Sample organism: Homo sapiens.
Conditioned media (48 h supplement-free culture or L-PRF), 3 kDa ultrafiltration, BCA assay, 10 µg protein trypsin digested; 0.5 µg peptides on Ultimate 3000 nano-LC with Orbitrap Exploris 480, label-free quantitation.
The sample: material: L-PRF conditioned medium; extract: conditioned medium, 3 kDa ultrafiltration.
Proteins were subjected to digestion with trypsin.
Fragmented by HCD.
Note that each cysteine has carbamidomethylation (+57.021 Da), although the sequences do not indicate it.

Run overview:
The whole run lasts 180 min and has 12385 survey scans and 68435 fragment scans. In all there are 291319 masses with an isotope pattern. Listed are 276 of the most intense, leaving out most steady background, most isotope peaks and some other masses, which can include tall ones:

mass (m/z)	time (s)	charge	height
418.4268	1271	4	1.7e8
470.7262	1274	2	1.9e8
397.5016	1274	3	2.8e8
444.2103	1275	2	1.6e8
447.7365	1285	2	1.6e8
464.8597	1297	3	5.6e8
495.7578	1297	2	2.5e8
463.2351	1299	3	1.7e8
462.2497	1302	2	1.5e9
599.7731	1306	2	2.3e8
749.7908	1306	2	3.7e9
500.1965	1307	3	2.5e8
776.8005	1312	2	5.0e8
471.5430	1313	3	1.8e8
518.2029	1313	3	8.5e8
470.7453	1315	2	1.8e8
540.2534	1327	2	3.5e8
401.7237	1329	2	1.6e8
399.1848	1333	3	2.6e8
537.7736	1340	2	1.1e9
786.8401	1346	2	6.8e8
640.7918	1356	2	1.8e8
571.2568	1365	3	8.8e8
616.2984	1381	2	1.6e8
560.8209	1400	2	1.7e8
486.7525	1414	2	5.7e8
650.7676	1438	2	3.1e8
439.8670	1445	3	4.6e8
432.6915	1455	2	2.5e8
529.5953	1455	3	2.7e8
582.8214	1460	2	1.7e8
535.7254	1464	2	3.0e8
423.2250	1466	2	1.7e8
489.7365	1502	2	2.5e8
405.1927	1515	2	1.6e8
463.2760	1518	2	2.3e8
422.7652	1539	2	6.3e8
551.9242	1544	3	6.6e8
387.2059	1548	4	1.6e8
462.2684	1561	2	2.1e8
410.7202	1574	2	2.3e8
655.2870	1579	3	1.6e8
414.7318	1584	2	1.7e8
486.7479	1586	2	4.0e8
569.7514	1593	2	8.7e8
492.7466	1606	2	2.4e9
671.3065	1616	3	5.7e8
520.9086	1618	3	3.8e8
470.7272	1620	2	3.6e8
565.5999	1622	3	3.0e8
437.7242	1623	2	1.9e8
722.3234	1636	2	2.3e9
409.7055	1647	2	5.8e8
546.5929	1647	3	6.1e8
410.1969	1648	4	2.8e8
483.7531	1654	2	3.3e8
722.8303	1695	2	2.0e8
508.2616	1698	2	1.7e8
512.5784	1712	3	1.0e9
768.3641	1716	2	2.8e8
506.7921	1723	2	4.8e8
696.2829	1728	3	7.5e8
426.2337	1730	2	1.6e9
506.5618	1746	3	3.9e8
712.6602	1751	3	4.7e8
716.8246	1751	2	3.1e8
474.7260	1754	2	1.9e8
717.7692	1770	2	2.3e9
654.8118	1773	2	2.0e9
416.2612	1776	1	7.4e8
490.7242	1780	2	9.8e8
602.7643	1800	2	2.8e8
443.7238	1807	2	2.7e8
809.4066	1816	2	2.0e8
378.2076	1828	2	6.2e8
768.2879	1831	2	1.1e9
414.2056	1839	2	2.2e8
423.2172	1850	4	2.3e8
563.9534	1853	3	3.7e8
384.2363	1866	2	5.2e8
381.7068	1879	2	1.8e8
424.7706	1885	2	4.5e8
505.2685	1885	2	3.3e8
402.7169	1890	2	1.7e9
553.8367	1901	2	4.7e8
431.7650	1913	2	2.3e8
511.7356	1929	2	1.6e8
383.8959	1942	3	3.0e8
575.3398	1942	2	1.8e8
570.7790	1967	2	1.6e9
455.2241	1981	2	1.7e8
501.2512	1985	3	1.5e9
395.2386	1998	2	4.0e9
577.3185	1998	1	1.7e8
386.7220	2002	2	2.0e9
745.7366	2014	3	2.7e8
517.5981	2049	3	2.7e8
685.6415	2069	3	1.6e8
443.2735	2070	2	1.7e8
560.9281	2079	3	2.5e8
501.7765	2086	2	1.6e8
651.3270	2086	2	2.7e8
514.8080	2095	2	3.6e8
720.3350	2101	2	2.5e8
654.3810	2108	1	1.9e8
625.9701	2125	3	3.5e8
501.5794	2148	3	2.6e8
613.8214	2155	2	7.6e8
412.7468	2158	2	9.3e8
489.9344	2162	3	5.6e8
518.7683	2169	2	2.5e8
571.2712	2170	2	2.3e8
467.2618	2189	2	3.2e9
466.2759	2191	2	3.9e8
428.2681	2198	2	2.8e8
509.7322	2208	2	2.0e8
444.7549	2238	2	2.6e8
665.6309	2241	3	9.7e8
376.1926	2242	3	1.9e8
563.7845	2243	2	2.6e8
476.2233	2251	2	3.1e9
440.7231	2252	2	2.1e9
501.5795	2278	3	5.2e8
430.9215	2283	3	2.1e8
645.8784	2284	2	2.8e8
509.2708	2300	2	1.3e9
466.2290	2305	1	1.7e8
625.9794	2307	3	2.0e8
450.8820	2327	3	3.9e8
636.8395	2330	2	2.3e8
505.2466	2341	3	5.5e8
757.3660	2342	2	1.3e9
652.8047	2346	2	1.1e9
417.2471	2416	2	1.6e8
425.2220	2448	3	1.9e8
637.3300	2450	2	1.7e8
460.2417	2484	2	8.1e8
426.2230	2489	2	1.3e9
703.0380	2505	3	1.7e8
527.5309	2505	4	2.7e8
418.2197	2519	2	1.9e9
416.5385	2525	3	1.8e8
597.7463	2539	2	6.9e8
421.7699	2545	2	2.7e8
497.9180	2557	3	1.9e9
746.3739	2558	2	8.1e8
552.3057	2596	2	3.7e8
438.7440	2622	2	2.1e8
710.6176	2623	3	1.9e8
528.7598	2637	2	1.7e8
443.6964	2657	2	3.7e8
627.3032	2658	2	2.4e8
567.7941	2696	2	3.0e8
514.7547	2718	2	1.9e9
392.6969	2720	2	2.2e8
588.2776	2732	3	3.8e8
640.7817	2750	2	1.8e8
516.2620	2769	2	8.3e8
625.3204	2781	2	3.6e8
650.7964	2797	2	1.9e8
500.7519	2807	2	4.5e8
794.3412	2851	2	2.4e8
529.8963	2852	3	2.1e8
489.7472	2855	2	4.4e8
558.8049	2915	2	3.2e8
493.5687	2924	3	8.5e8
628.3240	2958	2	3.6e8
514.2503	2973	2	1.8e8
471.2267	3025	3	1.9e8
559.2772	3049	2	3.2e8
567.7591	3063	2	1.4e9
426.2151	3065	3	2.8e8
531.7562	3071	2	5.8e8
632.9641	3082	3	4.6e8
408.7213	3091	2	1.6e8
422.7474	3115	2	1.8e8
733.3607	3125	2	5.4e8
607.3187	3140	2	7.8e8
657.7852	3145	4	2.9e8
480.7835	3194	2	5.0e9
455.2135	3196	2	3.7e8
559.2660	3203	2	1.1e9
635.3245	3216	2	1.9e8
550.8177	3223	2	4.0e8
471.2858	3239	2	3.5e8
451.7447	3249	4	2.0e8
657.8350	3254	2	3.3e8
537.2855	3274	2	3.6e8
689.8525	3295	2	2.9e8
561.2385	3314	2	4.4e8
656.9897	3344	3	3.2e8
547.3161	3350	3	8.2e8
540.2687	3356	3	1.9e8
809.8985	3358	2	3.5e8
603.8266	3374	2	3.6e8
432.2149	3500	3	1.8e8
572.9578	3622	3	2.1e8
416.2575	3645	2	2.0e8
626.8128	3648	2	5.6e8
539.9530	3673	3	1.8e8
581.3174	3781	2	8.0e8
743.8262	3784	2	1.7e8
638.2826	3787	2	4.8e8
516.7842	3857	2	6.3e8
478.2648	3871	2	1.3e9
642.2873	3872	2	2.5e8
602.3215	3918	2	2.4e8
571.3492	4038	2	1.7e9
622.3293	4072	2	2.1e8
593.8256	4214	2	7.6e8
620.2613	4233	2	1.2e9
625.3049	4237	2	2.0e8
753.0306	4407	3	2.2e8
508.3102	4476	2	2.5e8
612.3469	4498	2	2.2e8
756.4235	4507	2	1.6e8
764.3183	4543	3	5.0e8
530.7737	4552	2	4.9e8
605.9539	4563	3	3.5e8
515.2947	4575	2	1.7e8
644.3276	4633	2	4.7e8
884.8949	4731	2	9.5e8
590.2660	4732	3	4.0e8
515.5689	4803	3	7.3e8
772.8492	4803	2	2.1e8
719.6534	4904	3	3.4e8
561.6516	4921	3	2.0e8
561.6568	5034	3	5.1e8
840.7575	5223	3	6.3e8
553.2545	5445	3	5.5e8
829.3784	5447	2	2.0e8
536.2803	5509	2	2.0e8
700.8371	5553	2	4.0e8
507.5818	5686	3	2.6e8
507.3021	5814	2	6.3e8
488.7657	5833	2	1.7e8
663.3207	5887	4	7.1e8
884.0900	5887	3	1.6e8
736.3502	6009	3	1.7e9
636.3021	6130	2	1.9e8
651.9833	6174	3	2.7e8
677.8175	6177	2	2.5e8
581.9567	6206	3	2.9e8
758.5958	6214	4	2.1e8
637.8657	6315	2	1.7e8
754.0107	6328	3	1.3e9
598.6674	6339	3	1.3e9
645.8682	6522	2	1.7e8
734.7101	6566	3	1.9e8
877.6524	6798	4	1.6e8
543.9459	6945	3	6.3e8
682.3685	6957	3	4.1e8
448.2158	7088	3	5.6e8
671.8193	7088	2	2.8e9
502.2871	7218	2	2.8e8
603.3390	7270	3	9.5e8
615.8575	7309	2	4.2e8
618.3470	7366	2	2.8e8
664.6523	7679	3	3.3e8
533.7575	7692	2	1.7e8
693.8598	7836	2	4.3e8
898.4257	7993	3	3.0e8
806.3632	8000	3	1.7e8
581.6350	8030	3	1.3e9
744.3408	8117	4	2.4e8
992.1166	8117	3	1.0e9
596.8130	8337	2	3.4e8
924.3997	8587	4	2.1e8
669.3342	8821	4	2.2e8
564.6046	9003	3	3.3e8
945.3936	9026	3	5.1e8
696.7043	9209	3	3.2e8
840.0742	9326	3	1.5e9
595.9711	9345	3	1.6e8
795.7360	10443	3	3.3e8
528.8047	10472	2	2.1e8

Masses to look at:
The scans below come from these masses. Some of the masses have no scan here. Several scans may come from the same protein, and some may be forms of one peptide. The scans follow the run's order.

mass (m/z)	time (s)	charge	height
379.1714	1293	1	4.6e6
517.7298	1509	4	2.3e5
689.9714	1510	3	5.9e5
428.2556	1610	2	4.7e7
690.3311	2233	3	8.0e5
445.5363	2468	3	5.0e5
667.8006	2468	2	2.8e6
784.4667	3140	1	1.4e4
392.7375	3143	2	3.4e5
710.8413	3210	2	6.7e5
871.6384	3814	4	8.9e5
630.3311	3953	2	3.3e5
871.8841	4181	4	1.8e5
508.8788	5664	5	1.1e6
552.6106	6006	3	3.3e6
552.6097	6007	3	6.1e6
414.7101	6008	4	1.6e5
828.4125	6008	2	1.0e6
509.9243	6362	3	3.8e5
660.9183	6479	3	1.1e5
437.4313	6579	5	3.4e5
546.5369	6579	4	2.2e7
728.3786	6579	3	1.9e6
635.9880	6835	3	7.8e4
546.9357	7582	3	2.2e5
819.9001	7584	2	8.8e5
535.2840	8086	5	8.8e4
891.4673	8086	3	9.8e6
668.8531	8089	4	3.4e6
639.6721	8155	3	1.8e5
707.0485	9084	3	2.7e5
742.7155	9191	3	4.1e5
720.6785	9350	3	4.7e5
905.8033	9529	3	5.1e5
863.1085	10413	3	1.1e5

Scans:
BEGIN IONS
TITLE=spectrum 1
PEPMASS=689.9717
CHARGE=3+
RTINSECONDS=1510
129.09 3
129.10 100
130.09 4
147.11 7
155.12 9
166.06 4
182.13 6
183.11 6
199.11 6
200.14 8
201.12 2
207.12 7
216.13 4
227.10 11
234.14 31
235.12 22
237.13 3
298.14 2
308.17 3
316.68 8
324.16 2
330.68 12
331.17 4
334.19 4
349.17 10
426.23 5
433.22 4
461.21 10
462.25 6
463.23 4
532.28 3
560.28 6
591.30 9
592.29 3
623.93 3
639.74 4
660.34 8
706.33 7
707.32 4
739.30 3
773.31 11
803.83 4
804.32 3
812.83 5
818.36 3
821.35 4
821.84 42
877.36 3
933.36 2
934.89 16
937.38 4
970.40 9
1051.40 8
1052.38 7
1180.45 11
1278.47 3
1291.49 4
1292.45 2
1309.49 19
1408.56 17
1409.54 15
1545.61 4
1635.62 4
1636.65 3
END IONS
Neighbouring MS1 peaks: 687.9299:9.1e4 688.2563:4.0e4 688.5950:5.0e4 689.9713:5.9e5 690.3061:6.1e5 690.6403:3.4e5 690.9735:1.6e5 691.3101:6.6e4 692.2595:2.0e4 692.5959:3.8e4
Peak assignments:
- y1, 147.11
- y2, 234.14
- y3, 349.17
- y4, 462.25
- y5, 591.30
- y6, 706.33
- y7, 821.35
- y9, 1051.40
- y10, 1180.45
- y11, 1309.49
- y12, 1408.56
- y13, 1545.61
- y13^2, 773.31
- y14^2, 821.84
- y16^2, 934.89
- y17^2, 970.40
- b2, 200.14
- b4, 426.23
- b6, 660.34
- b6^2, 330.68
- b13^2, 739.30
- b14^2, 803.83
- y1-H2O, 129.10
- y1-NH3, 130.09
- y2-H2O, 216.13
- y7-NH3, 804.32
- y11-H2O, 1291.49
- y11-NH3, 1292.45
- y14-H2O^2, 812.83
- y15-H2O^2, 877.36
- b2-H2O, 182.13
- b2-NH3, 183.11
- int(PE-CO), 199.11
- int(PH-CO), 207.12
- int(PE), 227.10
- int(PH), 235.12
- int(HV), 237.13
- int(APE), 298.14
- int(PEP), 324.16
- int(PHV), 334.19
- int(PEPH), 461.21
- int(EPHV), 463.23
- int(PEPHV), 560.28
Proposed peptides:
1) KAPEPHVEEDDDDELDSK, very high
Protein: Rho GDP-dissociation inhibitor 2 (ARHGDIB, P52566)

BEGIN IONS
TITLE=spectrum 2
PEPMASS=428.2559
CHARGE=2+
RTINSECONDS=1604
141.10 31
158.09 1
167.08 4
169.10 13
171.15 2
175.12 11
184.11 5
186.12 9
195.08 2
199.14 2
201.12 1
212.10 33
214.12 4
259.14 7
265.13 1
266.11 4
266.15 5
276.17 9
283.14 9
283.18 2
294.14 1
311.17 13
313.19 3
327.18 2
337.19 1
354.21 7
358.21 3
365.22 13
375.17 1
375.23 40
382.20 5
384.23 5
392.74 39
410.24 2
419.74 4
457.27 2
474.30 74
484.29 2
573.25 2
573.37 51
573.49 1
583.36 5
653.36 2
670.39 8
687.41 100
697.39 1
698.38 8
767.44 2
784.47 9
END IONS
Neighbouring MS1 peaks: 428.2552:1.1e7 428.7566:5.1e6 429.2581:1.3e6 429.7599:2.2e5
Peak assignments:
- y1, 175.12
- y2, 276.17
- y3, 375.23
- y4, 474.30
- y5, 573.37
- y6, 687.41
- y7, 784.47
- y7^2, 392.74
- b2, 169.10
- b3, 283.14
- b4, 382.20
- y1-NH3, 158.09
- y2-NH3, 259.14
- y3-NH3, 358.21
- y4-NH3, 457.27
- y6-NH3, 670.39
- y7-NH3, 767.44
- y7-NH3^2, 384.23
- b3-H2O, 265.13
- b3-NH3, 266.11
- a2, 141.10
- a4, 354.21
- precursor-NH3^2, 419.74
- int(VV-CO), 171.15
- int(PN-CO), 184.11
- int(NV-CO), 186.12
- int(VV), 199.14
- int(VT), 201.12
- int(PN), 212.10
- int(NV), 214.12
- int(PNV), 311.17
- int(NVV), 313.19
- int(PNVV), 410.24
Proposed peptides:
1) APNVVVTR, very high
Protein: Rho GDP-dissociation inhibitor 2 (ARHGDIB, P52566)

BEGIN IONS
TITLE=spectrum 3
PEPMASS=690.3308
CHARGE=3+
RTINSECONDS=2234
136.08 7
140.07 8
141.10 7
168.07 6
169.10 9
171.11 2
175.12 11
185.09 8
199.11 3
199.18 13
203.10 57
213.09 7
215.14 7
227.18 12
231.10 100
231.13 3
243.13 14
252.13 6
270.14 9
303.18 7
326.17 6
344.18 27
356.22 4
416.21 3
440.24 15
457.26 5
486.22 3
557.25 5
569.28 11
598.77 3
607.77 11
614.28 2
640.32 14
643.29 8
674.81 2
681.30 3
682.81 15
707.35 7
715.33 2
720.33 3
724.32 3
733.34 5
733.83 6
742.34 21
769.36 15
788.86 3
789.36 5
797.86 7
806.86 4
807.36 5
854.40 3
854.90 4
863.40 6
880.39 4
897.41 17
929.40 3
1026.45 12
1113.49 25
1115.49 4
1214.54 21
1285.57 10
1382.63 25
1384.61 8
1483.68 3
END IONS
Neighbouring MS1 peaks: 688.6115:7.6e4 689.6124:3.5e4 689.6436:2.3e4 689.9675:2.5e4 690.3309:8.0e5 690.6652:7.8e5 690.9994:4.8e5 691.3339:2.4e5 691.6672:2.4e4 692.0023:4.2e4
Peak assignments:
- y1, 175.12
- y2, 303.18
- y3, 440.24
- y4, 569.28
- y5, 640.32
- y6, 769.36
- y7, 897.41
- y8, 1026.45
- y9, 1113.49
- y9^2, 557.25
- y10, 1214.54
- y10^2, 607.77
- y11, 1285.57
- y11^2, 643.29
- y12, 1382.63
- y13, 1483.68
- y13^2, 742.34
- y14^2, 806.86
- y15^2, 863.40
- b2, 231.10
- b3, 344.18
- b4, 457.26
- y7-NH3, 880.39
- y10-H2O^2, 598.77
- y12-H2O^2, 682.81
- y13-H2O^2, 733.34
- y13-NH3^2, 733.83
- y14-H2O^2, 797.86
- y15-H2O^2, 854.40
- y15-NH3^2, 854.90
- b2-H2O, 213.09
- b3-H2O, 326.17
- a2, 203.10
- int(PA-CO), 141.10
- int(PA), 169.10
- int(TP-CO), 171.11
- int(TP), 199.11
- int(IL-CO), 199.18
- int(EI-CO), 215.14
- int(IL), 227.18
- int(EI), 243.13
- int(TPA-H2O), 252.13
- int(TPA), 270.14
- int(EIL), 356.22
- int(PATSE), 486.22
- int(PATSEQ), 614.28
- y14^2 M+1, 807.36
Proposed peptides:
1) TEILETPATSEQEAEHQR, very high
Protein: Ras GTPase-activating-like protein IQGAP1 (IQGAP1, P46940)

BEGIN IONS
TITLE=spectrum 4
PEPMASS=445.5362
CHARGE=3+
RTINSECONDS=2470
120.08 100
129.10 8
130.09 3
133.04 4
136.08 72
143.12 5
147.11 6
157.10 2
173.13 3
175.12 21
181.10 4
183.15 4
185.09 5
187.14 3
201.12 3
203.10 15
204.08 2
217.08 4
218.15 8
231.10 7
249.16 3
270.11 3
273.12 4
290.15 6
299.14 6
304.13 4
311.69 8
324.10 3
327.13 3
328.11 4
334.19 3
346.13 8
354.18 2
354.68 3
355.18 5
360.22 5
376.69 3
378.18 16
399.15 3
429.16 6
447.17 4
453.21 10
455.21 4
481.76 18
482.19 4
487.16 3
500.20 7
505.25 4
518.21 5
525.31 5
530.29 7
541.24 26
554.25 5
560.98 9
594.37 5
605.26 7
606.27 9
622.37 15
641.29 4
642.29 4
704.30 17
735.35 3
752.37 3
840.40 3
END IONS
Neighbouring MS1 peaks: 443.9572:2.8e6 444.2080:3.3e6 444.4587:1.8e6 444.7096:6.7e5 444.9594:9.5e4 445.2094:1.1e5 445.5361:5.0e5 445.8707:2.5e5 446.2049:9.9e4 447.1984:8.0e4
Peak assignments:
- y1, 147.11
- y2, 218.15
- y3, 378.18
- y4, 541.24
- y5, 704.30
- b2, 231.10
- b3, 346.13
- b4, 447.17
- b5, 518.21
- y1-H2O, 129.10
- y1-NH3, 130.09
- y2-NH3, 201.12
- b3-H2O, 328.11
- b4-H2O, 429.16
- b5-H2O, 500.20
- a2, 203.10
- int(YYC), 487.16
- imm C(cam), 133.04
- imm Y, 136.08
Proposed peptides:
1) TEDTALYYCAK, very high
Protein: Immunoglobulin heavy variable 3-43 (IGHV3-43, A0A0B4J1X8)

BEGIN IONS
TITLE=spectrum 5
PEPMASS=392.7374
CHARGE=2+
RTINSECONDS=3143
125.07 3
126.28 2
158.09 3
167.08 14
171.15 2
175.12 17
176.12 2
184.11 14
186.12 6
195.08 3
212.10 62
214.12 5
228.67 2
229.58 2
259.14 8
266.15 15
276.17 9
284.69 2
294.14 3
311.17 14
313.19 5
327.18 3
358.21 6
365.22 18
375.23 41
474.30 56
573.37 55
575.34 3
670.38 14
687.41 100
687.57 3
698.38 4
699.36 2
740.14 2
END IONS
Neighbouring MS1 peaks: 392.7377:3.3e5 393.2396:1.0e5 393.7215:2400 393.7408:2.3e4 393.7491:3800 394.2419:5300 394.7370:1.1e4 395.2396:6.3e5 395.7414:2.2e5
Against scan 2, this peptide measures about 71.04 Da lighter. Recurring here: that scan's y1, y2, y3, y4, y5 and y6. Moved by the same mass: that scan's b3 to 212.10 (b2 here), b4 to 311.17 (b3 here).
Peak assignments:
- y1, 175.12
- y2, 276.17
- y3, 375.23
- y4, 474.30
- y5, 573.37
- y6, 687.41
- b2, 212.10
- b3, 311.17
- y1-NH3, 158.09
- y2-NH3, 259.14
- y3-NH3, 358.21
- y6-NH3, 670.38
- b2-NH3, 195.08
- b3-NH3, 294.14
- a2, 184.11
- int(NV-CO), 186.12
- int(NV), 214.12
- int(NVV), 313.19
- y1 M+1, 176.12
Proposed peptides:
1) PNVVVTR, very high
Protein: Rho GDP-dissociation inhibitor 2 (ARHGDIB, P52566)

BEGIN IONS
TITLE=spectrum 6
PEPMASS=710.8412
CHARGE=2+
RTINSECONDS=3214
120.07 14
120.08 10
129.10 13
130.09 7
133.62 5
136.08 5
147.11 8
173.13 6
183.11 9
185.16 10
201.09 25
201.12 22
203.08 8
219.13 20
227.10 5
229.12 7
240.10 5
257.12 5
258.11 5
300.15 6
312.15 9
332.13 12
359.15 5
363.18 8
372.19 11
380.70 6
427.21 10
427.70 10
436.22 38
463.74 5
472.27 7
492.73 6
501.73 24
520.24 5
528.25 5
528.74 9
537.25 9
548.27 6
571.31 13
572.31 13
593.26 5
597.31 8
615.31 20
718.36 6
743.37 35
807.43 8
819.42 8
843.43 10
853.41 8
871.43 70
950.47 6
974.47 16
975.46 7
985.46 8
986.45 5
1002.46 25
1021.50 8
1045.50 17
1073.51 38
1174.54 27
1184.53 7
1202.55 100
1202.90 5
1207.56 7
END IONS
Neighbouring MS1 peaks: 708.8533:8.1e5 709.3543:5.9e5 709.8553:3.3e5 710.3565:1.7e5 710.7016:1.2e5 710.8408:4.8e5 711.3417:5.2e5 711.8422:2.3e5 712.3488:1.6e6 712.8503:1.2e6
Peak assignments:
- y1, 120.07
- y2, 219.13
- b5, 615.31
- b6, 743.37
- b6^2, 372.19
- b7, 871.43
- b7^2, 436.22
- b8, 1002.46
- b8^2, 501.73
- b9, 1073.51
- b9^2, 537.25
- b10, 1202.55
- y2-H2O, 201.12
- b6-H2O^2, 363.18
- b7-H2O^2, 427.21
- b7-NH3^2, 427.70
- b8-H2O^2, 492.73
- b9-H2O^2, 528.25
- b9-NH3^2, 528.74
- b10-H2O, 1184.53
- b10-NH3^2, 593.26
- a7, 843.43
- a8, 974.47
- a9, 1045.50
- a10, 1174.54
- int(AE), 201.09
- int(MA), 203.08
- int(EV), 229.12
- int(QQ), 257.12
- int(AEV), 300.15
- int(MAE), 332.13
Proposed peptides:
1) ERESLQQMAEVT, very high
Protein: Glucosidase 2 subunit beta (PRKCSH, P14314)

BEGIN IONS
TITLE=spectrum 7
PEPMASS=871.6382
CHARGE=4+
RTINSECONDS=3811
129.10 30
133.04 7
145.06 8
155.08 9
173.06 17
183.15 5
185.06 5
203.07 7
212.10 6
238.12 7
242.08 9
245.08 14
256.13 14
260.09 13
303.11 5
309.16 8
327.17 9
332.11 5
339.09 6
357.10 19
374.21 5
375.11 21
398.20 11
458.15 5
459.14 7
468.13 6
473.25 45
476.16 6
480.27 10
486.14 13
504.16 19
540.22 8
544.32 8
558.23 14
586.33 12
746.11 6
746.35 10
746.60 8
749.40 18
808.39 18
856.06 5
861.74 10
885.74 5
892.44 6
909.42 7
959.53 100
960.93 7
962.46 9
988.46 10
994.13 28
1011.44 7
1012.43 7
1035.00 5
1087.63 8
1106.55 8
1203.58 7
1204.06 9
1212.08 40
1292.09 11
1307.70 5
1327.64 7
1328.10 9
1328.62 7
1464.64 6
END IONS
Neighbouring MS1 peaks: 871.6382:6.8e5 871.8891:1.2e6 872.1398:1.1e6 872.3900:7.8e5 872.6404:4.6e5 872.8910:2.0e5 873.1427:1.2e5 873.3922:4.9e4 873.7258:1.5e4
Peak assignments:
- y4, 473.25
- y5, 586.33
- y6, 749.40
- y8, 959.53
- y8^2, 480.27
- y9, 1087.63
- y9^2, 544.32
- y11, 1307.70
- y15^2, 892.44
- y21^2, 1212.08
- y21^3, 808.39
- y22^2, 1292.09
- y22^3, 861.74
- y27^3, 994.13
- b2, 173.06
- b3, 260.09
- b4, 375.11
- b5, 504.16
- b3-H2O, 242.08
- b4-H2O, 357.10
- b5-H2O, 486.14
- a2, 145.06
- a5, 476.16
- int(PG), 155.08
- int(SD-H2O), 185.06
- int(SD), 203.07
- int(PN), 212.10
- int(PGT-H2O), 238.12
- int(DE), 245.08
- int(PGT), 256.13
- int(AAC), 303.11
- int(PGTA), 327.17
- int(SDE), 332.11
- int(PLY), 374.21
- int(PGTAA), 398.20
- int(PGTAAC), 558.23
- imm C(cam), 133.04
Proposed peptides:
1) DGSDEPGTAACPNGSFHCTNTGYKPLYIPSNR, high
Protein: Glucosidase 2 subunit beta (PRKCSH, P14314)

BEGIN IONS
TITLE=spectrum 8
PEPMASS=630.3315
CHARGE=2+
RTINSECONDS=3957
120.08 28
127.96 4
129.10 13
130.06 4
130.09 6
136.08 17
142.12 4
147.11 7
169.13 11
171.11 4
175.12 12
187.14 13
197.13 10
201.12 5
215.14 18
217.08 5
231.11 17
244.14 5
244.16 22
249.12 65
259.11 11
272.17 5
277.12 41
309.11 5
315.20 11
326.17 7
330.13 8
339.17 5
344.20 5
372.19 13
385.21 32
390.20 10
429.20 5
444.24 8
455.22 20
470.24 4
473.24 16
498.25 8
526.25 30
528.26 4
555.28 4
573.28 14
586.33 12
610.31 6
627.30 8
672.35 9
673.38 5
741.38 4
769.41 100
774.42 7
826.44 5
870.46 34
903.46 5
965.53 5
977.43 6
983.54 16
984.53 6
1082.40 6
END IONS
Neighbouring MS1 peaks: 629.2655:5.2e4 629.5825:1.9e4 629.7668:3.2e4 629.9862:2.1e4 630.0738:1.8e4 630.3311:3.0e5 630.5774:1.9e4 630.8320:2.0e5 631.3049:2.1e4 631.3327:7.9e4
Peak assignments:
- y1, 147.11
- y2, 244.16
- y3, 315.20
- y4, 444.24
- y5, 573.28
- y6, 672.35
- y7, 769.41
- y7^2, 385.21
- y8, 870.46
- y9, 983.54
- b2, 277.12
- b3, 390.20
- y1-H2O, 129.10
- y1-NH3, 130.09
- y5-H2O, 555.28
- y9-H2O, 965.53
- b2-H2O, 259.11
- b3-H2O, 372.19
- b4-H2O, 473.24
- a2, 249.12
- int(PV-CO), 169.13
- int(LT-CO), 187.14
- int(PV), 197.13
- int(LT), 215.14
- int(PVE), 326.17
- int(EEA), 330.13
- int(PVEE), 455.22
- int(PVEEA), 526.25
- imm F, 120.08
Proposed peptides:
1) EFLTPVEEAPK, very high
Protein: Rho GDP-dissociation inhibitor 2 (ARHGDIB, P52566) (or a close relative)

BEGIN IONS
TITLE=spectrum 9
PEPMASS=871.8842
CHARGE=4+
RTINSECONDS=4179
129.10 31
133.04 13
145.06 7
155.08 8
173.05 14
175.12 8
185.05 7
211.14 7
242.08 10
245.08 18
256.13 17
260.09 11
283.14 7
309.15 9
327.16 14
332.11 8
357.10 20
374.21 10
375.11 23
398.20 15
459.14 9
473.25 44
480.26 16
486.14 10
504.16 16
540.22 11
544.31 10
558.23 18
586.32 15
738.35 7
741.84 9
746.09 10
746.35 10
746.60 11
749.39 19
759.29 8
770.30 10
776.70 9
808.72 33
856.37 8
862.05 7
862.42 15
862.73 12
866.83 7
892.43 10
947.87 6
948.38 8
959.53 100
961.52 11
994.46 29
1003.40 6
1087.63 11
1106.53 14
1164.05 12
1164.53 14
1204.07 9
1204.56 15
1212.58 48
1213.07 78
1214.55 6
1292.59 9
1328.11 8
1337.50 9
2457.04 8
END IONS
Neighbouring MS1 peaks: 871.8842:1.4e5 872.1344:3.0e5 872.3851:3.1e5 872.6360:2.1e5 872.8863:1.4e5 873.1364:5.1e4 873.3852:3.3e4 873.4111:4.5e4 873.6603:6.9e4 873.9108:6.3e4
Against scan 7, the neutral mass is about 0.98 Da heavier. Recurring here: scan 7's y4, y5, y6, y8, y8^2, y9, y9^2 and y15^2. Shifted by that mass, divided by the ion's charge: that scan's y21^2 to 1212.58, y21^3 to 808.72, y22^2 to 1292.59, y22^3 to 862.05, y27^3 to 994.46.
Peak assignments:
- y1, 175.12
- y4, 473.25
- y5, 586.32
- y6, 749.39
- y8, 959.53
- y8^2, 480.26
- y9, 1087.63
- y9^2, 544.31
- y15^2, 892.43
- y19^2, 1106.53
- y20^2, 1164.05
- y21^2, 1212.58
- y21^3, 808.72
- y22^2, 1292.59
- y22^3, 862.05
- y23^2, 1328.11
- y27^3, 994.46
- b2, 173.05
- b3, 260.09
- b4, 375.11
- b5, 504.16
- b8, 759.29
- y21-NH3^2, 1204.07
- b3-H2O, 242.08
- b4-H2O, 357.10
- b5-H2O, 486.14
- a2, 145.06
- int(PG), 155.08
- int(PL), 211.14
- int(DE), 245.08
- int(PGT), 256.13
- int(PGTA), 327.16
- int(SDE), 332.11
- int(PLY), 374.21
- int(PGTAA), 398.20
- int(PGTAAC), 558.23
- imm C(cam), 133.04
- y21^2 M+1, 1213.07
Proposed peptides:
1) DGSDEPGTAACPN(+0.98)GSFHCTNTGYKPLYIPSNR, very high
Protein: Glucosidase 2 subunit beta (PRKCSH, P14314)

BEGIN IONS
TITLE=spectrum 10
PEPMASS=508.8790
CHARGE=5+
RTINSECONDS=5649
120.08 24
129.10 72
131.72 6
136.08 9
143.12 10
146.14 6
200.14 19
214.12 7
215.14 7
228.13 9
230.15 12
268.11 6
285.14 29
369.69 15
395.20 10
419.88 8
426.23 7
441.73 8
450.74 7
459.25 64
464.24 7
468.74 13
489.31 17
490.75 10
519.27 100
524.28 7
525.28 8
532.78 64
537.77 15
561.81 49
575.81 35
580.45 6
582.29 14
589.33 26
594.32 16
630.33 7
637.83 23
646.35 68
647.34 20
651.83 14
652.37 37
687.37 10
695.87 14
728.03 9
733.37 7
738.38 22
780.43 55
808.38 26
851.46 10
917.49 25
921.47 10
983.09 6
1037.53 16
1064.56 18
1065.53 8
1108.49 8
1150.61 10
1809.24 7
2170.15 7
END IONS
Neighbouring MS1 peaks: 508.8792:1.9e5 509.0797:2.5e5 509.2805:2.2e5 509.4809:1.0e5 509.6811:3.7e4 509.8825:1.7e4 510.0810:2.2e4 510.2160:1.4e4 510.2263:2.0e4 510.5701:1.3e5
Peak assignments:
- y4, 489.31
- y5, 652.37
- y6, 780.43
- y7, 917.49
- y7^2, 459.25
- y8, 1064.56
- y8^2, 532.78
- y9^2, 589.33
- y10^2, 646.35
- y11^2, 695.87
- y16^3, 647.34
- y18^3, 733.37
- b2, 230.15
- b6, 738.38
- b6^2, 369.69
- b7, 851.46
- b7^2, 426.23
- b8^2, 490.75
- b9, 1037.53
- b9^2, 519.27
- b10, 1150.61
- b10^2, 575.81
- b16^3, 630.33
- y1-H2O, 129.10
- y7-NH3^2, 450.74
- y10-NH3^2, 637.83
- y11-NH3^2, 687.37
- int(NI-CO), 200.14
- int(VN), 214.12
- int(NI), 228.13
- int(FH), 285.14
- imm F, 120.08
- imm Y, 136.08
Proposed peptides:
1) TKLEEHLEGIVNIFHQYSVRK, very high
Protein: Protein S100-A12 (S100A12, P80511)

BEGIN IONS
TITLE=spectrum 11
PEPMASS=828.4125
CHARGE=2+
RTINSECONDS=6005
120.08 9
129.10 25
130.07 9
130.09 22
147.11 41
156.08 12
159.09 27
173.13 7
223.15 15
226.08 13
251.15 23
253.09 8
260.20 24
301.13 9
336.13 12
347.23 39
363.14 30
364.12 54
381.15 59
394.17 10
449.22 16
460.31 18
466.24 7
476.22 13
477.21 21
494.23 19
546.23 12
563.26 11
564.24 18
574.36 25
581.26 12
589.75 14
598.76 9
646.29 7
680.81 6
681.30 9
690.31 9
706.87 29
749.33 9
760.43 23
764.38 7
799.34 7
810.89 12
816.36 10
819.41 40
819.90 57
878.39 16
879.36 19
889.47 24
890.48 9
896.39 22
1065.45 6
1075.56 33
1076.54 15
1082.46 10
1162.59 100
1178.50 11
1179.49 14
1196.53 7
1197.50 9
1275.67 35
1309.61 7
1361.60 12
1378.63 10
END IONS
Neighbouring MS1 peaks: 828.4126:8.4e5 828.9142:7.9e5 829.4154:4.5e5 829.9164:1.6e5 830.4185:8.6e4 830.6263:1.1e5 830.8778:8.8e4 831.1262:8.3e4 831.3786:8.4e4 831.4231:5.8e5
Peak assignments:
- y1, 147.11
- y2, 260.20
- y3, 347.23
- y4, 460.31
- y5, 574.36
- y6, 760.43
- y7, 889.47
- y8, 1075.56
- y9, 1162.59
- y10, 1275.67
- y11^2, 706.87
- y12^2, 764.38
- b3, 381.15
- b4, 494.23
- b5, 581.26
- b7, 896.39
- b8, 1082.46
- b9, 1196.53
- b9^2, 598.76
- b10, 1309.61
- y1-H2O, 129.10
- y1-NH3, 130.09
- b2-H2O, 226.08
- b3-H2O, 363.14
- b3-NH3, 364.12
- b4-H2O, 476.22
- b4-NH3, 477.21
- b5-H2O, 563.26
- b5-NH3, 564.24
- b6-H2O, 749.33
- b7-H2O, 878.39
- b7-NH3, 879.36
- b8-NH3, 1065.45
- b9-H2O, 1178.50
- b9-NH3, 1179.49
- b9-H2O^2, 589.75
- b10-H2O^2, 646.29
- b11-H2O, 1378.63
- b11-NH3^2, 690.31
- a4, 466.24
- precursor-H2O^2, 819.41
- precursor-NH3^2, 819.90
- int(HL-CO), 223.15
- int(HL), 251.15
- int(DH), 253.09
- int(WN), 301.13
- imm W, 159.09
Proposed peptides:
1) QDHLSWEWNLSIK, very high
Protein: Rho GDP-dissociation inhibitor 2 (ARHGDIB, P52566)

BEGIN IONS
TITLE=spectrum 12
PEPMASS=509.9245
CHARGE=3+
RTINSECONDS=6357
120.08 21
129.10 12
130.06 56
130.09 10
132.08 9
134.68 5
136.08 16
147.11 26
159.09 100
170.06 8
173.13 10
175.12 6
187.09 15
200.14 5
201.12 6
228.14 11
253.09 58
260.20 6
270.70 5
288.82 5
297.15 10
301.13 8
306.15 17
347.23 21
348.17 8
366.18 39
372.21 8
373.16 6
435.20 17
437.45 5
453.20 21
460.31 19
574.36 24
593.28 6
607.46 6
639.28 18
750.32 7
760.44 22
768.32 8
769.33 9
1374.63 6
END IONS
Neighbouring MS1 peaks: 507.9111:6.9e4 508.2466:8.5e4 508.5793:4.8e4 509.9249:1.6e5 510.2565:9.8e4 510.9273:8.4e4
Against scan 11, the neutral mass is about 128.06 Da lighter. The peaks in common include that scan's y1, y2, y3, y4, y5 and y6. Moved by the same mass: scan 11's b3 to 253.09 (b2 here), b4 to 366.18 (b3 here), b5 to 453.20 (b4 here), b7 to 768.32 (b6 here).
Peak assignments:
- y1, 147.11
- y2, 260.20
- y3, 347.23
- y4, 460.31
- y5, 574.36
- y6, 760.44
- b2, 253.09
- b3, 366.18
- b4, 453.20
- b5, 639.28
- b6, 768.32
- y1-H2O, 129.10
- y1-NH3, 130.09
- y6-NH3^2, 372.21
- b3-H2O, 348.17
- b4-H2O, 435.20
- b6-H2O, 750.32
- int(LS-CO), 173.13
- int(NL-CO), 200.14
- int(LS), 201.12
- int(NL), 228.14
- imm W, 159.09
Proposed peptides:
1) DHLSWEWNLSIK, very high
Protein: Rho GDP-dissociation inhibitor 2 (ARHGDIB, P52566)

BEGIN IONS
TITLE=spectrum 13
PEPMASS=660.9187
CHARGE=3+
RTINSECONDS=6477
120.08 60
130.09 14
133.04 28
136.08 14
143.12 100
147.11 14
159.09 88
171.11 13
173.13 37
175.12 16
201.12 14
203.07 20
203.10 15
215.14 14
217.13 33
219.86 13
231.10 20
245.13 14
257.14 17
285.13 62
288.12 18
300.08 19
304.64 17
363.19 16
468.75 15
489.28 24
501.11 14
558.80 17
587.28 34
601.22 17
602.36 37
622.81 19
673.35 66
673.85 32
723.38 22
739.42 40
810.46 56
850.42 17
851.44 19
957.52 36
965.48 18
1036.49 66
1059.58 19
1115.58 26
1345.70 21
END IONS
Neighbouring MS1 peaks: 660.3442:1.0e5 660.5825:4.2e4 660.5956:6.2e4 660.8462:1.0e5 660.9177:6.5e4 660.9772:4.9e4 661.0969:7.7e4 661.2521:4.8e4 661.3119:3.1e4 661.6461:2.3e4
Peak assignments: no ion series assigned
Proposed peptides: no peptide assigned

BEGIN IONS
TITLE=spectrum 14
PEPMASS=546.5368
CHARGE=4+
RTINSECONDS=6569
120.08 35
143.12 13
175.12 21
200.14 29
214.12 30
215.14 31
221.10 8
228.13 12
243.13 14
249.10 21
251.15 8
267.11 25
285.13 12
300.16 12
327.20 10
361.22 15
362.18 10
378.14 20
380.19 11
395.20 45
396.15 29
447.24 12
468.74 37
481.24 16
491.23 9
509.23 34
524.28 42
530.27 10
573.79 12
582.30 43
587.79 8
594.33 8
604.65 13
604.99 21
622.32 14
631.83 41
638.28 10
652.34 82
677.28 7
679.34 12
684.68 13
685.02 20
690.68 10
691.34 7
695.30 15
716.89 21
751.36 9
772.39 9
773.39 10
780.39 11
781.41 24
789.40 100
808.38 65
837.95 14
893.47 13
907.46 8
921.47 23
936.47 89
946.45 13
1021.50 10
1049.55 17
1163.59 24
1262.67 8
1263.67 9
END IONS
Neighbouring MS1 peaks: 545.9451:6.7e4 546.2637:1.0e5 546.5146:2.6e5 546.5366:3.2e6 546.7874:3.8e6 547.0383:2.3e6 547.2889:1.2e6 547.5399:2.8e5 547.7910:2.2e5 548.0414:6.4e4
Peak assignments:
- y1, 175.12
- y3, 361.22
- y4, 524.28
- y5, 652.34
- y6, 789.40
- y6^2, 395.20
- y7, 936.47
- y7^2, 468.74
- y8, 1049.55
- y9, 1163.59
- y9^2, 582.30
- y10, 1262.67
- y10^2, 631.83
- y12^2, 716.89
- y13^2, 781.41
- y14^2, 837.95
- y15^3, 604.65
- y17^3, 690.68
- b2, 243.13
- b4, 509.23
- b5, 622.32
- b6, 751.36
- b7, 808.38
- b8, 921.47
- y9-NH3^2, 573.79
- b4-H2O, 491.23
- a2, 215.14
- a4, 481.24
- a5, 594.33
- a7, 780.39
- a8, 893.47
- int(NI-CO), 200.14
- int(VN), 214.12
- int(NI), 228.13
- int(EH-H2O), 249.10
- int(HL), 251.15
- int(EH), 267.11
- int(FH), 285.13
- int(LEG), 300.16
- int(IVN), 327.20
- int(EHL-H2O), 362.18
- int(EEH-H2O), 378.14
- int(EHL), 380.19
- int(EEH), 396.15
- imm F, 120.08
- y15^3 M+1, 604.99
- y10 M+1, 1263.67
Proposed peptides:
1) LEEHLEGIVNIFHQYSVR, very high
Protein: Protein S100-A12 (S100A12, P80511)

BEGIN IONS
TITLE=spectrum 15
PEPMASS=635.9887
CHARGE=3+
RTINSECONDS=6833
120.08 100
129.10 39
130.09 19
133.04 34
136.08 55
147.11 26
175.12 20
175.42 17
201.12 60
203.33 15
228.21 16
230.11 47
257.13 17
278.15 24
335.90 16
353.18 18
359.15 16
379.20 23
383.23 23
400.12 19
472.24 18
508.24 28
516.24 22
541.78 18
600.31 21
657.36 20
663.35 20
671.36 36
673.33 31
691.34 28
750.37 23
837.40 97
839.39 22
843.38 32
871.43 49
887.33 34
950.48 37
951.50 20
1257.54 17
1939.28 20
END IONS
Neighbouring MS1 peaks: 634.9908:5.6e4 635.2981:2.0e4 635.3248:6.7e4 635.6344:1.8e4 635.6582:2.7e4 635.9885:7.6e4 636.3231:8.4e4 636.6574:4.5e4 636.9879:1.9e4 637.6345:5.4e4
Peak assignments:
- y1, 147.11
- y2, 278.15
- y3, 379.20
- y4, 508.24
- y6, 750.37
- y7, 837.40
- y8, 950.48
- b2, 230.11
- b3, 359.15
- b4, 472.24
- b5, 600.31
- b7, 843.38
- y1-H2O, 129.10
- y1-NH3, 130.09
Proposed peptides:
1) TQEIQENLLSLEETMK, very high
Protein: Rho guanine nucleotide exchange factor 1 (ARHGEF1, Q92888)

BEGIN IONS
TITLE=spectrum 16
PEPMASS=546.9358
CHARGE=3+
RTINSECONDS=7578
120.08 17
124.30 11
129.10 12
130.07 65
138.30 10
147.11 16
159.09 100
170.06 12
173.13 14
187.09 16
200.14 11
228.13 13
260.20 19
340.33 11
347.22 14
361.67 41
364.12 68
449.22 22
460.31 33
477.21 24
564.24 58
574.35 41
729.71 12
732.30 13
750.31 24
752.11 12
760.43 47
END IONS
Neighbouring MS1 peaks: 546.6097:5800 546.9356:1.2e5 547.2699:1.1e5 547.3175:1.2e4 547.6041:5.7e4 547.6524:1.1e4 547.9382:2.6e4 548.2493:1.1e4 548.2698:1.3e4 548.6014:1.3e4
Compared with scan 11, the neutral mass is about 17.02 Da lighter. Shared peaks include that scan's y1, y2, y3, y4, y5 and y6. Shifted by that mass: scan 11's b3 to 364.12, b4 to 477.21, b5 to 564.24.
Peak assignments:
- y1, 147.11
- y2, 260.20
- y3, 347.22
- y4, 460.31
- y5, 574.35
- y6, 760.43
- b3, 364.12
- b4, 477.21
- b5, 564.24
- b6, 750.31
- y1-H2O, 129.10
- b6-H2O, 732.30
- int(NL-CO), 200.14
- int(NL), 228.13
- imm W, 159.09
Proposed peptides:
1) (-17.03)-QDHLSWEWNLSIK, very high
Protein: Rho GDP-dissociation inhibitor 2 (ARHGDIB, P52566)

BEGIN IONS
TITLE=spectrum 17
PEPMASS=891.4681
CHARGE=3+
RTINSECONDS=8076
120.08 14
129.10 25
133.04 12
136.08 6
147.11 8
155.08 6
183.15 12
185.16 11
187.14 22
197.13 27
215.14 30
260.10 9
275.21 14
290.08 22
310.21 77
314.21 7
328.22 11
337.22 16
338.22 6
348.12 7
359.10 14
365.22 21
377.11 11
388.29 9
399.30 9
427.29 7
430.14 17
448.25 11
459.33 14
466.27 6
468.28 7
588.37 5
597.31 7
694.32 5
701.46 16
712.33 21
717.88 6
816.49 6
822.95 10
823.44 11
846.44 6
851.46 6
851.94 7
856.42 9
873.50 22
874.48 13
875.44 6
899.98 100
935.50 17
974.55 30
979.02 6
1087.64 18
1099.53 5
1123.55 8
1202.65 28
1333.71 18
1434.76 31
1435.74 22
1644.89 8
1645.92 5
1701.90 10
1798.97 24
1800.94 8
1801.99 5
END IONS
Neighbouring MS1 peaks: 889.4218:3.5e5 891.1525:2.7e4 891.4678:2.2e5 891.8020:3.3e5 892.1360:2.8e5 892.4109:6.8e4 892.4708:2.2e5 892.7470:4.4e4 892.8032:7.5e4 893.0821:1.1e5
Peak assignments:
- y1, 147.11
- y2, 275.21
- y3, 388.29
- y4, 459.33
- y5, 588.37
- y6, 701.46
- y7, 816.49
- y8, 873.50
- y9, 974.55
- y10, 1087.64
- y11, 1202.65
- y12, 1333.71
- y13, 1434.76
- y13^2, 717.88
- y15, 1644.89
- y15^2, 822.95
- y16, 1701.90
- y16^2, 851.46
- y17, 1798.97
- y17^2, 899.98
- y18^2, 935.50
- y19^2, 979.02
- y21^2, 1123.55
- b2, 215.14
- b3, 328.22
- b4, 427.29
- y1-H2O, 129.10
- b2-H2O, 197.13
- b3-H2O, 310.21
- b8-H2O, 856.42
- a2, 187.14
- a4, 399.30
- int(PG), 155.08
- int(VC), 260.10
- int(CE), 290.08
- int(TLV), 314.21
- int(CES-H2O), 359.10
- int(PGPI), 365.22
- int(CES), 377.11
- int(PGPIT), 466.27
- int(PGPITM), 597.31
- imm C(cam), 133.04
- y15^2 M+1, 823.44
Proposed peptides:
1) LTLVCESAPGPITMDLTGDLEALKK, very high
Protein: Rho GDP-dissociation inhibitor 2 (ARHGDIB, P52566)

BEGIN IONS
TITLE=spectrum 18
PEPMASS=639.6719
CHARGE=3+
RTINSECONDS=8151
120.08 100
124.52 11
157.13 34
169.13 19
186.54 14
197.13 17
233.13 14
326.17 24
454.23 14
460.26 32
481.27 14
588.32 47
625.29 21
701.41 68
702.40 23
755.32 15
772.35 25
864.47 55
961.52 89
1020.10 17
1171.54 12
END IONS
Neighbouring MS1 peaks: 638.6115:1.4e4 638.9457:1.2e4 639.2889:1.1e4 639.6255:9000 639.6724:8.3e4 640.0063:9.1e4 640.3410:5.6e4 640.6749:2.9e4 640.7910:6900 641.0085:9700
Peak assignments:
- y3, 460.26
- y4, 588.32
- y5, 701.41
- y6, 864.47
- y7, 961.52
- y7^2, 481.27
- a2, 157.13
- int(PV-CO), 169.13
- int(PV), 197.13
- int(PVE), 326.17
- int(PVEQ), 454.23
- int(PVEQGN), 625.29
- imm F, 120.08
Proposed peptides:
1) ALPVEQGNFPYLQWVR, high
Protein: Protein CutA (CUTA, O60888)

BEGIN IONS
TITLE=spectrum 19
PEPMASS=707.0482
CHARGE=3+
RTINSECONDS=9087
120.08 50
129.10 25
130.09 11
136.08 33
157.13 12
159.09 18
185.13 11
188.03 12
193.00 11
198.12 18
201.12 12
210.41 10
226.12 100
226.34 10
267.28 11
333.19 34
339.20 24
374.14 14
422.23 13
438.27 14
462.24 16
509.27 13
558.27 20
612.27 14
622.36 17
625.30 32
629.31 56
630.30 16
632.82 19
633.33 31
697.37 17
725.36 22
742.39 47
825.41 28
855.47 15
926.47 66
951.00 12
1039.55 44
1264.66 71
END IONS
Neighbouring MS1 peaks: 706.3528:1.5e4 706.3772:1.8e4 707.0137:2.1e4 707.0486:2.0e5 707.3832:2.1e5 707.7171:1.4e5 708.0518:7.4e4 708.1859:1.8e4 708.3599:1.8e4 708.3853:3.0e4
Peak assignments:
- y2, 333.19
- y3, 462.24
- y4, 625.30
- y6, 825.41
- y7, 926.47
- y8, 1039.55
- y10, 1264.66
- y10^2, 632.82
- b2, 185.13
- b6, 629.31
- b7, 742.39
- b8, 855.47
- y1-H2O, 129.10
- y1-NH3, 130.09
- b6-NH3, 612.27
- b7-NH3, 725.36
- a2, 157.13
- int(PQ-CO), 198.12
- int(SI), 201.12
- int(PQ), 226.12
- int(IPQ), 339.20
- int(NLIP), 438.27
- imm Y, 136.08
- imm W, 159.09
Proposed peptides:
1) LAACVNLIPQITSIYEWK, very high
Protein: Protein CutA (CUTA, O60888)

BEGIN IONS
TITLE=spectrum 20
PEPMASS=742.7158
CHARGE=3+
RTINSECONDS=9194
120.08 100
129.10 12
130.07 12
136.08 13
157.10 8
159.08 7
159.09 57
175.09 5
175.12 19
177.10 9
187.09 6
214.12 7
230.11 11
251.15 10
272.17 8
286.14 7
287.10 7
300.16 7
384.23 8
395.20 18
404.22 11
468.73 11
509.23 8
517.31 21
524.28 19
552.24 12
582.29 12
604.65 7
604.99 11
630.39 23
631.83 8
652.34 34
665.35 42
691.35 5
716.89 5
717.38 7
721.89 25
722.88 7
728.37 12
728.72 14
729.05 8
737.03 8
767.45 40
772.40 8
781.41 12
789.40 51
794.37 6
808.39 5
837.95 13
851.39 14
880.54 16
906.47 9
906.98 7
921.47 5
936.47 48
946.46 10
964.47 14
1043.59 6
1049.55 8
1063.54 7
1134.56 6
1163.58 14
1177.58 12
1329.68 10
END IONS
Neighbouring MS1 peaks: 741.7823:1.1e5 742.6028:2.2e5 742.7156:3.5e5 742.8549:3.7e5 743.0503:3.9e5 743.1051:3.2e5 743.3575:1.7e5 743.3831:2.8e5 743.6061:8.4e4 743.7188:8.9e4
Against scan 14, this peptide measures about 43.01 Da heavier. The peaks in common include that scan's y8, y9, y9^2, y10^2, y12^2, y13^2, y14^2 and y15^3. Moved by the same mass: scan 14's b2 to 286.14, b4 to 552.24, b6 to 794.37, b7 to 851.39, b8 to 964.47.
Peak assignments:
- y1, 175.12
- y4, 524.28
- y5, 652.34
- y6, 789.40
- y6^2, 395.20
- y7, 936.47
- y7^2, 468.73
- y8, 1049.55
- y9, 1163.58
- y9^2, 582.29
- y10^2, 631.83
- y12^2, 716.89
- y13^2, 781.41
- y14^2, 837.95
- y15^2, 906.47
- y15^3, 604.65
- b1, 157.10
- b2, 286.14
- b4, 552.24
- b6, 794.37
- b7, 851.39
- b8, 964.47
- b9, 1063.54
- b10, 1177.58
- y13-H2O^2, 772.40
- b8-H2O, 946.46
- a1, 129.10
- precursor-NH3^3, 737.03
- int(VN), 214.12
- int(HL), 251.15
- int(LEG), 300.16
- int(EEHL), 509.23
- imm F, 120.08
- imm Y, 136.08
- y15^3 M+1, 604.99
Proposed peptides:
1) (+43.01)-LEEHLEGIVNIFHQYSVR, moderate
Protein: Protein S100-A12 (S100A12, P80511), if the peptide is right

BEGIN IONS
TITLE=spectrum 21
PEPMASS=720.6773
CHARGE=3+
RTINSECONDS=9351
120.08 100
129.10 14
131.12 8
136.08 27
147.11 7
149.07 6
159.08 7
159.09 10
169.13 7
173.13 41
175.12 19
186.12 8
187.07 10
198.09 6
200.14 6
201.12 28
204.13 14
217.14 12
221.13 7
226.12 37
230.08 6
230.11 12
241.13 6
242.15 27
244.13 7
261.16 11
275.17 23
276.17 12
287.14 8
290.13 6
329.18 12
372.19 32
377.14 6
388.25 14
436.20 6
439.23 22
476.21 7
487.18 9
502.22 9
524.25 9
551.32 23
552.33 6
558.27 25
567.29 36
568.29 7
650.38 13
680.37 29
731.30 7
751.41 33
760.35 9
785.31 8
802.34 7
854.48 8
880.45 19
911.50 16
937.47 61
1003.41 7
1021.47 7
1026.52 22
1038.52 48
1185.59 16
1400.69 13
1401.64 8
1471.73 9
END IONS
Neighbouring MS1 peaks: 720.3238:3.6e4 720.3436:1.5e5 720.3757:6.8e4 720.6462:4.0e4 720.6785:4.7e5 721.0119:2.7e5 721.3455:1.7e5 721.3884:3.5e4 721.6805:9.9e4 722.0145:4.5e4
Peak assignments:
- y1, 175.12
- y2, 276.17
- y3, 439.23
- y4, 567.29
- y5, 680.37
- y6, 751.41
- y7, 880.45
- y8, 937.47
- y9, 1038.52
- y10, 1185.59
- y13, 1400.69
- y14, 1471.73
- b2, 244.13
- b3, 372.19
- b4, 558.27
- b6, 760.35
- b2-H2O, 226.12
- int(GT), 159.08
- int(GE), 187.07
- int(LQ), 242.15
- imm F, 120.08
- imm Y, 136.08
- imm W, 159.09
Proposed peptides:
1) (+43.01)-SLQWMAGGTFTGEALQYTR, high
Protein: Collagen alpha-1(VI) chain (COL6A1, P12109)

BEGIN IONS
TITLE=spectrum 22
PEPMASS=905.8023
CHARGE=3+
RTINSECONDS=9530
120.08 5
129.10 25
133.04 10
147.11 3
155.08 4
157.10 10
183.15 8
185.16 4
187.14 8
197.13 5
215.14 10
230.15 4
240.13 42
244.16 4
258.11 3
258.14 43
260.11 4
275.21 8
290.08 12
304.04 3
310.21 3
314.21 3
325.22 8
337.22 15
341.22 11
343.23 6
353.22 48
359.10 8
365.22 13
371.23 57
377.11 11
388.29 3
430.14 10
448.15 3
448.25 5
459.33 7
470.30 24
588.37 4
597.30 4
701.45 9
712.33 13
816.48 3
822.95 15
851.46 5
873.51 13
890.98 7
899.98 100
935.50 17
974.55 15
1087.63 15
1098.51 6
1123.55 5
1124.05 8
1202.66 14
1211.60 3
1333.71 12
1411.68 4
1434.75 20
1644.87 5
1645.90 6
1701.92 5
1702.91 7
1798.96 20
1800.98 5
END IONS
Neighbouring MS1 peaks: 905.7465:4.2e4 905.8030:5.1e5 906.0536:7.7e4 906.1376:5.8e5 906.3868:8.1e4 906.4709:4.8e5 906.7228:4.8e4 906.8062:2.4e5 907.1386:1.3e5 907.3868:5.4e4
Relative to scan 17, this peptide measures about 43.00 Da heavier. Recurring here: that scan's y15, y15^2, y16, y16^2, y17, y17^2, y18^2 and y21^2. Shifted by that mass: scan 17's b2 to 258.14, b3 to 371.23, b4 to 470.30.
Peak assignments:
- y1, 147.11
- y2, 275.21
- y3, 388.29
- y4, 459.33
- y5, 588.37
- y6, 701.45
- y7, 816.48
- y8, 873.51
- y9, 974.55
- y10, 1087.63
- y11, 1202.66
- y12, 1333.71
- y13, 1434.75
- y15, 1644.87
- y15^2, 822.95
- y16, 1701.92
- y16^2, 851.46
- y17, 1798.96
- y17^2, 899.98
- y18^2, 935.50
- y21^2, 1123.55
- b1, 157.10
- b2, 258.14
- b3, 371.23
- b4, 470.30
- y17-H2O^2, 890.98
- b2-H2O, 240.13
- b3-H2O, 353.22
- a1, 129.10
- a2, 230.15
- a3, 343.23
- int(PG), 155.08
- int(TL-CO), 187.14
- int(TL-H2O), 197.13
- int(TL), 215.14
- int(VC), 260.11
- int(CE), 290.08
- int(TLV), 314.21
- int(CES-H2O), 359.10
- int(PGPI), 365.22
- int(CES), 377.11
- int(CESA), 448.15
- imm C(cam), 133.04
- y21^2 M+1, 1124.05
Proposed peptides:
1) (+43.01)-LTLVCESAPGPITMDLTGDLEALKK, high
Protein: Rho GDP-dissociation inhibitor 2 (ARHGDIB, P52566)

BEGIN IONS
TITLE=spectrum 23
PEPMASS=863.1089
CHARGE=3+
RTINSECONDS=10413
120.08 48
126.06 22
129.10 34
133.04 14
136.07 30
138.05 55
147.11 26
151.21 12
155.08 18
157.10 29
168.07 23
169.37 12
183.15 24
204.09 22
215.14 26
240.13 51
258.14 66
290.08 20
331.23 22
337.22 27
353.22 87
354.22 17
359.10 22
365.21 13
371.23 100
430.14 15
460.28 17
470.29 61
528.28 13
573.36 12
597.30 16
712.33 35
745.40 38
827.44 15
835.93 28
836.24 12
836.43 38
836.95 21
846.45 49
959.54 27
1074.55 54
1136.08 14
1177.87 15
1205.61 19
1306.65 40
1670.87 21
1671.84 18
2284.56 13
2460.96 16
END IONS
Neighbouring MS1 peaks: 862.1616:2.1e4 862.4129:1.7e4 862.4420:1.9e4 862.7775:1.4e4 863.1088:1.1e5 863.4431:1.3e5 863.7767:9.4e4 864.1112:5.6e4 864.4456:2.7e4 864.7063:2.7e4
Relative to scan 22, this peptide measures about 128.08 Da lighter. The peaks in common include scan 22's b1, b2, b3, b4 and y1. Shifted by that mass: that scan's y5 to 460.28 (y4 here), y6 to 573.36 (y5 here), y10 to 959.54 (y9 here), y12 to 1205.61 (y11 here), y13 to 1306.65 (y12 here).
Peak assignments:
- y1, 147.11
- y3, 331.23
- y4, 460.28
- y5, 573.36
- y7, 745.40
- y8, 846.45
- y9, 959.54
- y10, 1074.55
- y11, 1205.61
- y12, 1306.65
- y16, 1670.87
- y16^2, 835.93
- b1, 157.10
- b2, 258.14
- b3, 371.23
- b4, 470.29
- b2-H2O, 240.13
- b3-H2O, 353.22
- a1, 129.10
- int(PG), 155.08
- int(TL), 215.14
- int(CE), 290.08
- imm C(cam), 133.04
- y16^2 M+1, 836.43
Proposed peptides:
1) (+43.01)-LTLVCESAPGPITMDLTGDLEALK, high
Protein: Rho GDP-dissociation inhibitor 2 (ARHGDIB, P52566)

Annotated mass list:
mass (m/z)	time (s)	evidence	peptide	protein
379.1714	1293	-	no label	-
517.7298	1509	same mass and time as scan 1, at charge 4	KAPEPHVEEDDDDELDSK	ARHGDIB
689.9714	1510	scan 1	KAPEPHVEEDDDDELDSK	ARHGDIB
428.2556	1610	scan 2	APNVVVTR	ARHGDIB
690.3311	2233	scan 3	TEILETPATSEQEAEHQR	IQGAP1
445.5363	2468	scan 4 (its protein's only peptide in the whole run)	TEDTALYYCAK	IGHV3-43 (rests on one peptide)
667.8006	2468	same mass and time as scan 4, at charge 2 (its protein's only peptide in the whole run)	TEDTALYYCAK	IGHV3-43 (rests on one peptide)
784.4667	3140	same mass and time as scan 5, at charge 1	PNVVVTR	ARHGDIB
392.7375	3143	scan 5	PNVVVTR	ARHGDIB
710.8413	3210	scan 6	ERESLQQMAEVT	PRKCSH
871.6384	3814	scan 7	DGSDEPGTAACPNGSFHCTNTGYKPLYIPSNR	PRKCSH
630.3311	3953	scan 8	EFLTPVEEAPK	ARHGDIB (or a close relative)
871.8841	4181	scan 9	DGSDEPGTAACPN(+0.98)GSFHCTNTGYKPLYIPSNR	PRKCSH
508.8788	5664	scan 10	TKLEEHLEGIVNIFHQYSVRK	S100A12
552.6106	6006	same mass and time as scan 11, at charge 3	QDHLSWEWNLSIK	ARHGDIB
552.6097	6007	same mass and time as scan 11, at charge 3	QDHLSWEWNLSIK	ARHGDIB
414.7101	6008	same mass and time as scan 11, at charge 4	QDHLSWEWNLSIK	ARHGDIB
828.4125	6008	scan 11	QDHLSWEWNLSIK	ARHGDIB
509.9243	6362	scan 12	DHLSWEWNLSIK	ARHGDIB
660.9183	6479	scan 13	no label	-
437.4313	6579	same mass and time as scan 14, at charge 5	LEEHLEGIVNIFHQYSVR	S100A12
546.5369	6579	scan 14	LEEHLEGIVNIFHQYSVR	S100A12
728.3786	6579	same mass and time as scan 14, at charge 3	LEEHLEGIVNIFHQYSVR	S100A12
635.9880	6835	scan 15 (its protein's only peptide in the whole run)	TQEIQENLLSLEETMK	ARHGEF1 (rests on one peptide)
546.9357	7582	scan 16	(-17.03)-QDHLSWEWNLSIK	ARHGDIB
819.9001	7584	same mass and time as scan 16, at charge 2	(-17.03)-QDHLSWEWNLSIK	ARHGDIB
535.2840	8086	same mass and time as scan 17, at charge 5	LTLVCESAPGPITMDLTGDLEALKK	ARHGDIB
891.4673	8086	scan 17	LTLVCESAPGPITMDLTGDLEALKK	ARHGDIB
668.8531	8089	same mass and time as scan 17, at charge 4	LTLVCESAPGPITMDLTGDLEALKK	ARHGDIB
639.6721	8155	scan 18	ALPVEQGNFPYLQWVR	CUTA
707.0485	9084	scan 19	LAACVNLIPQITSIYEWK	CUTA
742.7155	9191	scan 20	(+43.01)-LEEHLEGIVNIFHQYSVR (uncertain)	S100A12, if the peptide is right
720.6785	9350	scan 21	(+43.01)-SLQWMAGGTFTGEALQYTR	COL6A1
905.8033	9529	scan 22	(+43.01)-LTLVCESAPGPITMDLTGDLEALKK	ARHGDIB
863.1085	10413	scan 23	(+43.01)-LTLVCESAPGPITMDLTGDLEALK	ARHGDIB

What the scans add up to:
- Scans 1, 2, 5, 8, 11, 12, 16, 17, 22 and 23: 8 peptides of Rho GDP-dissociation inhibitor 2 (ARHGDIB, P52566). These scans cover residues 4-21, 64-96, 154-164 and 184-196 of its 201 residues. 1 of the peptides could also come from a close relative.
- Scans 6, 7 and 9: 2 peptides of Glucosidase 2 subunit beta (PRKCSH, P14314). These scans cover residues 60-91 and 123-134 of its 528 residues.
- Scans 10 and 14: 2 peptides of Protein S100-A12 (S100A12, P80511). These scans cover residues 2-22 of its 92 residues. Scan 20 may belong here too.
- Scans 18 and 19: 2 peptides of Protein CutA (CUTA, O60888). These scans cover residues 93-110 and 150-165 of its 179 residues.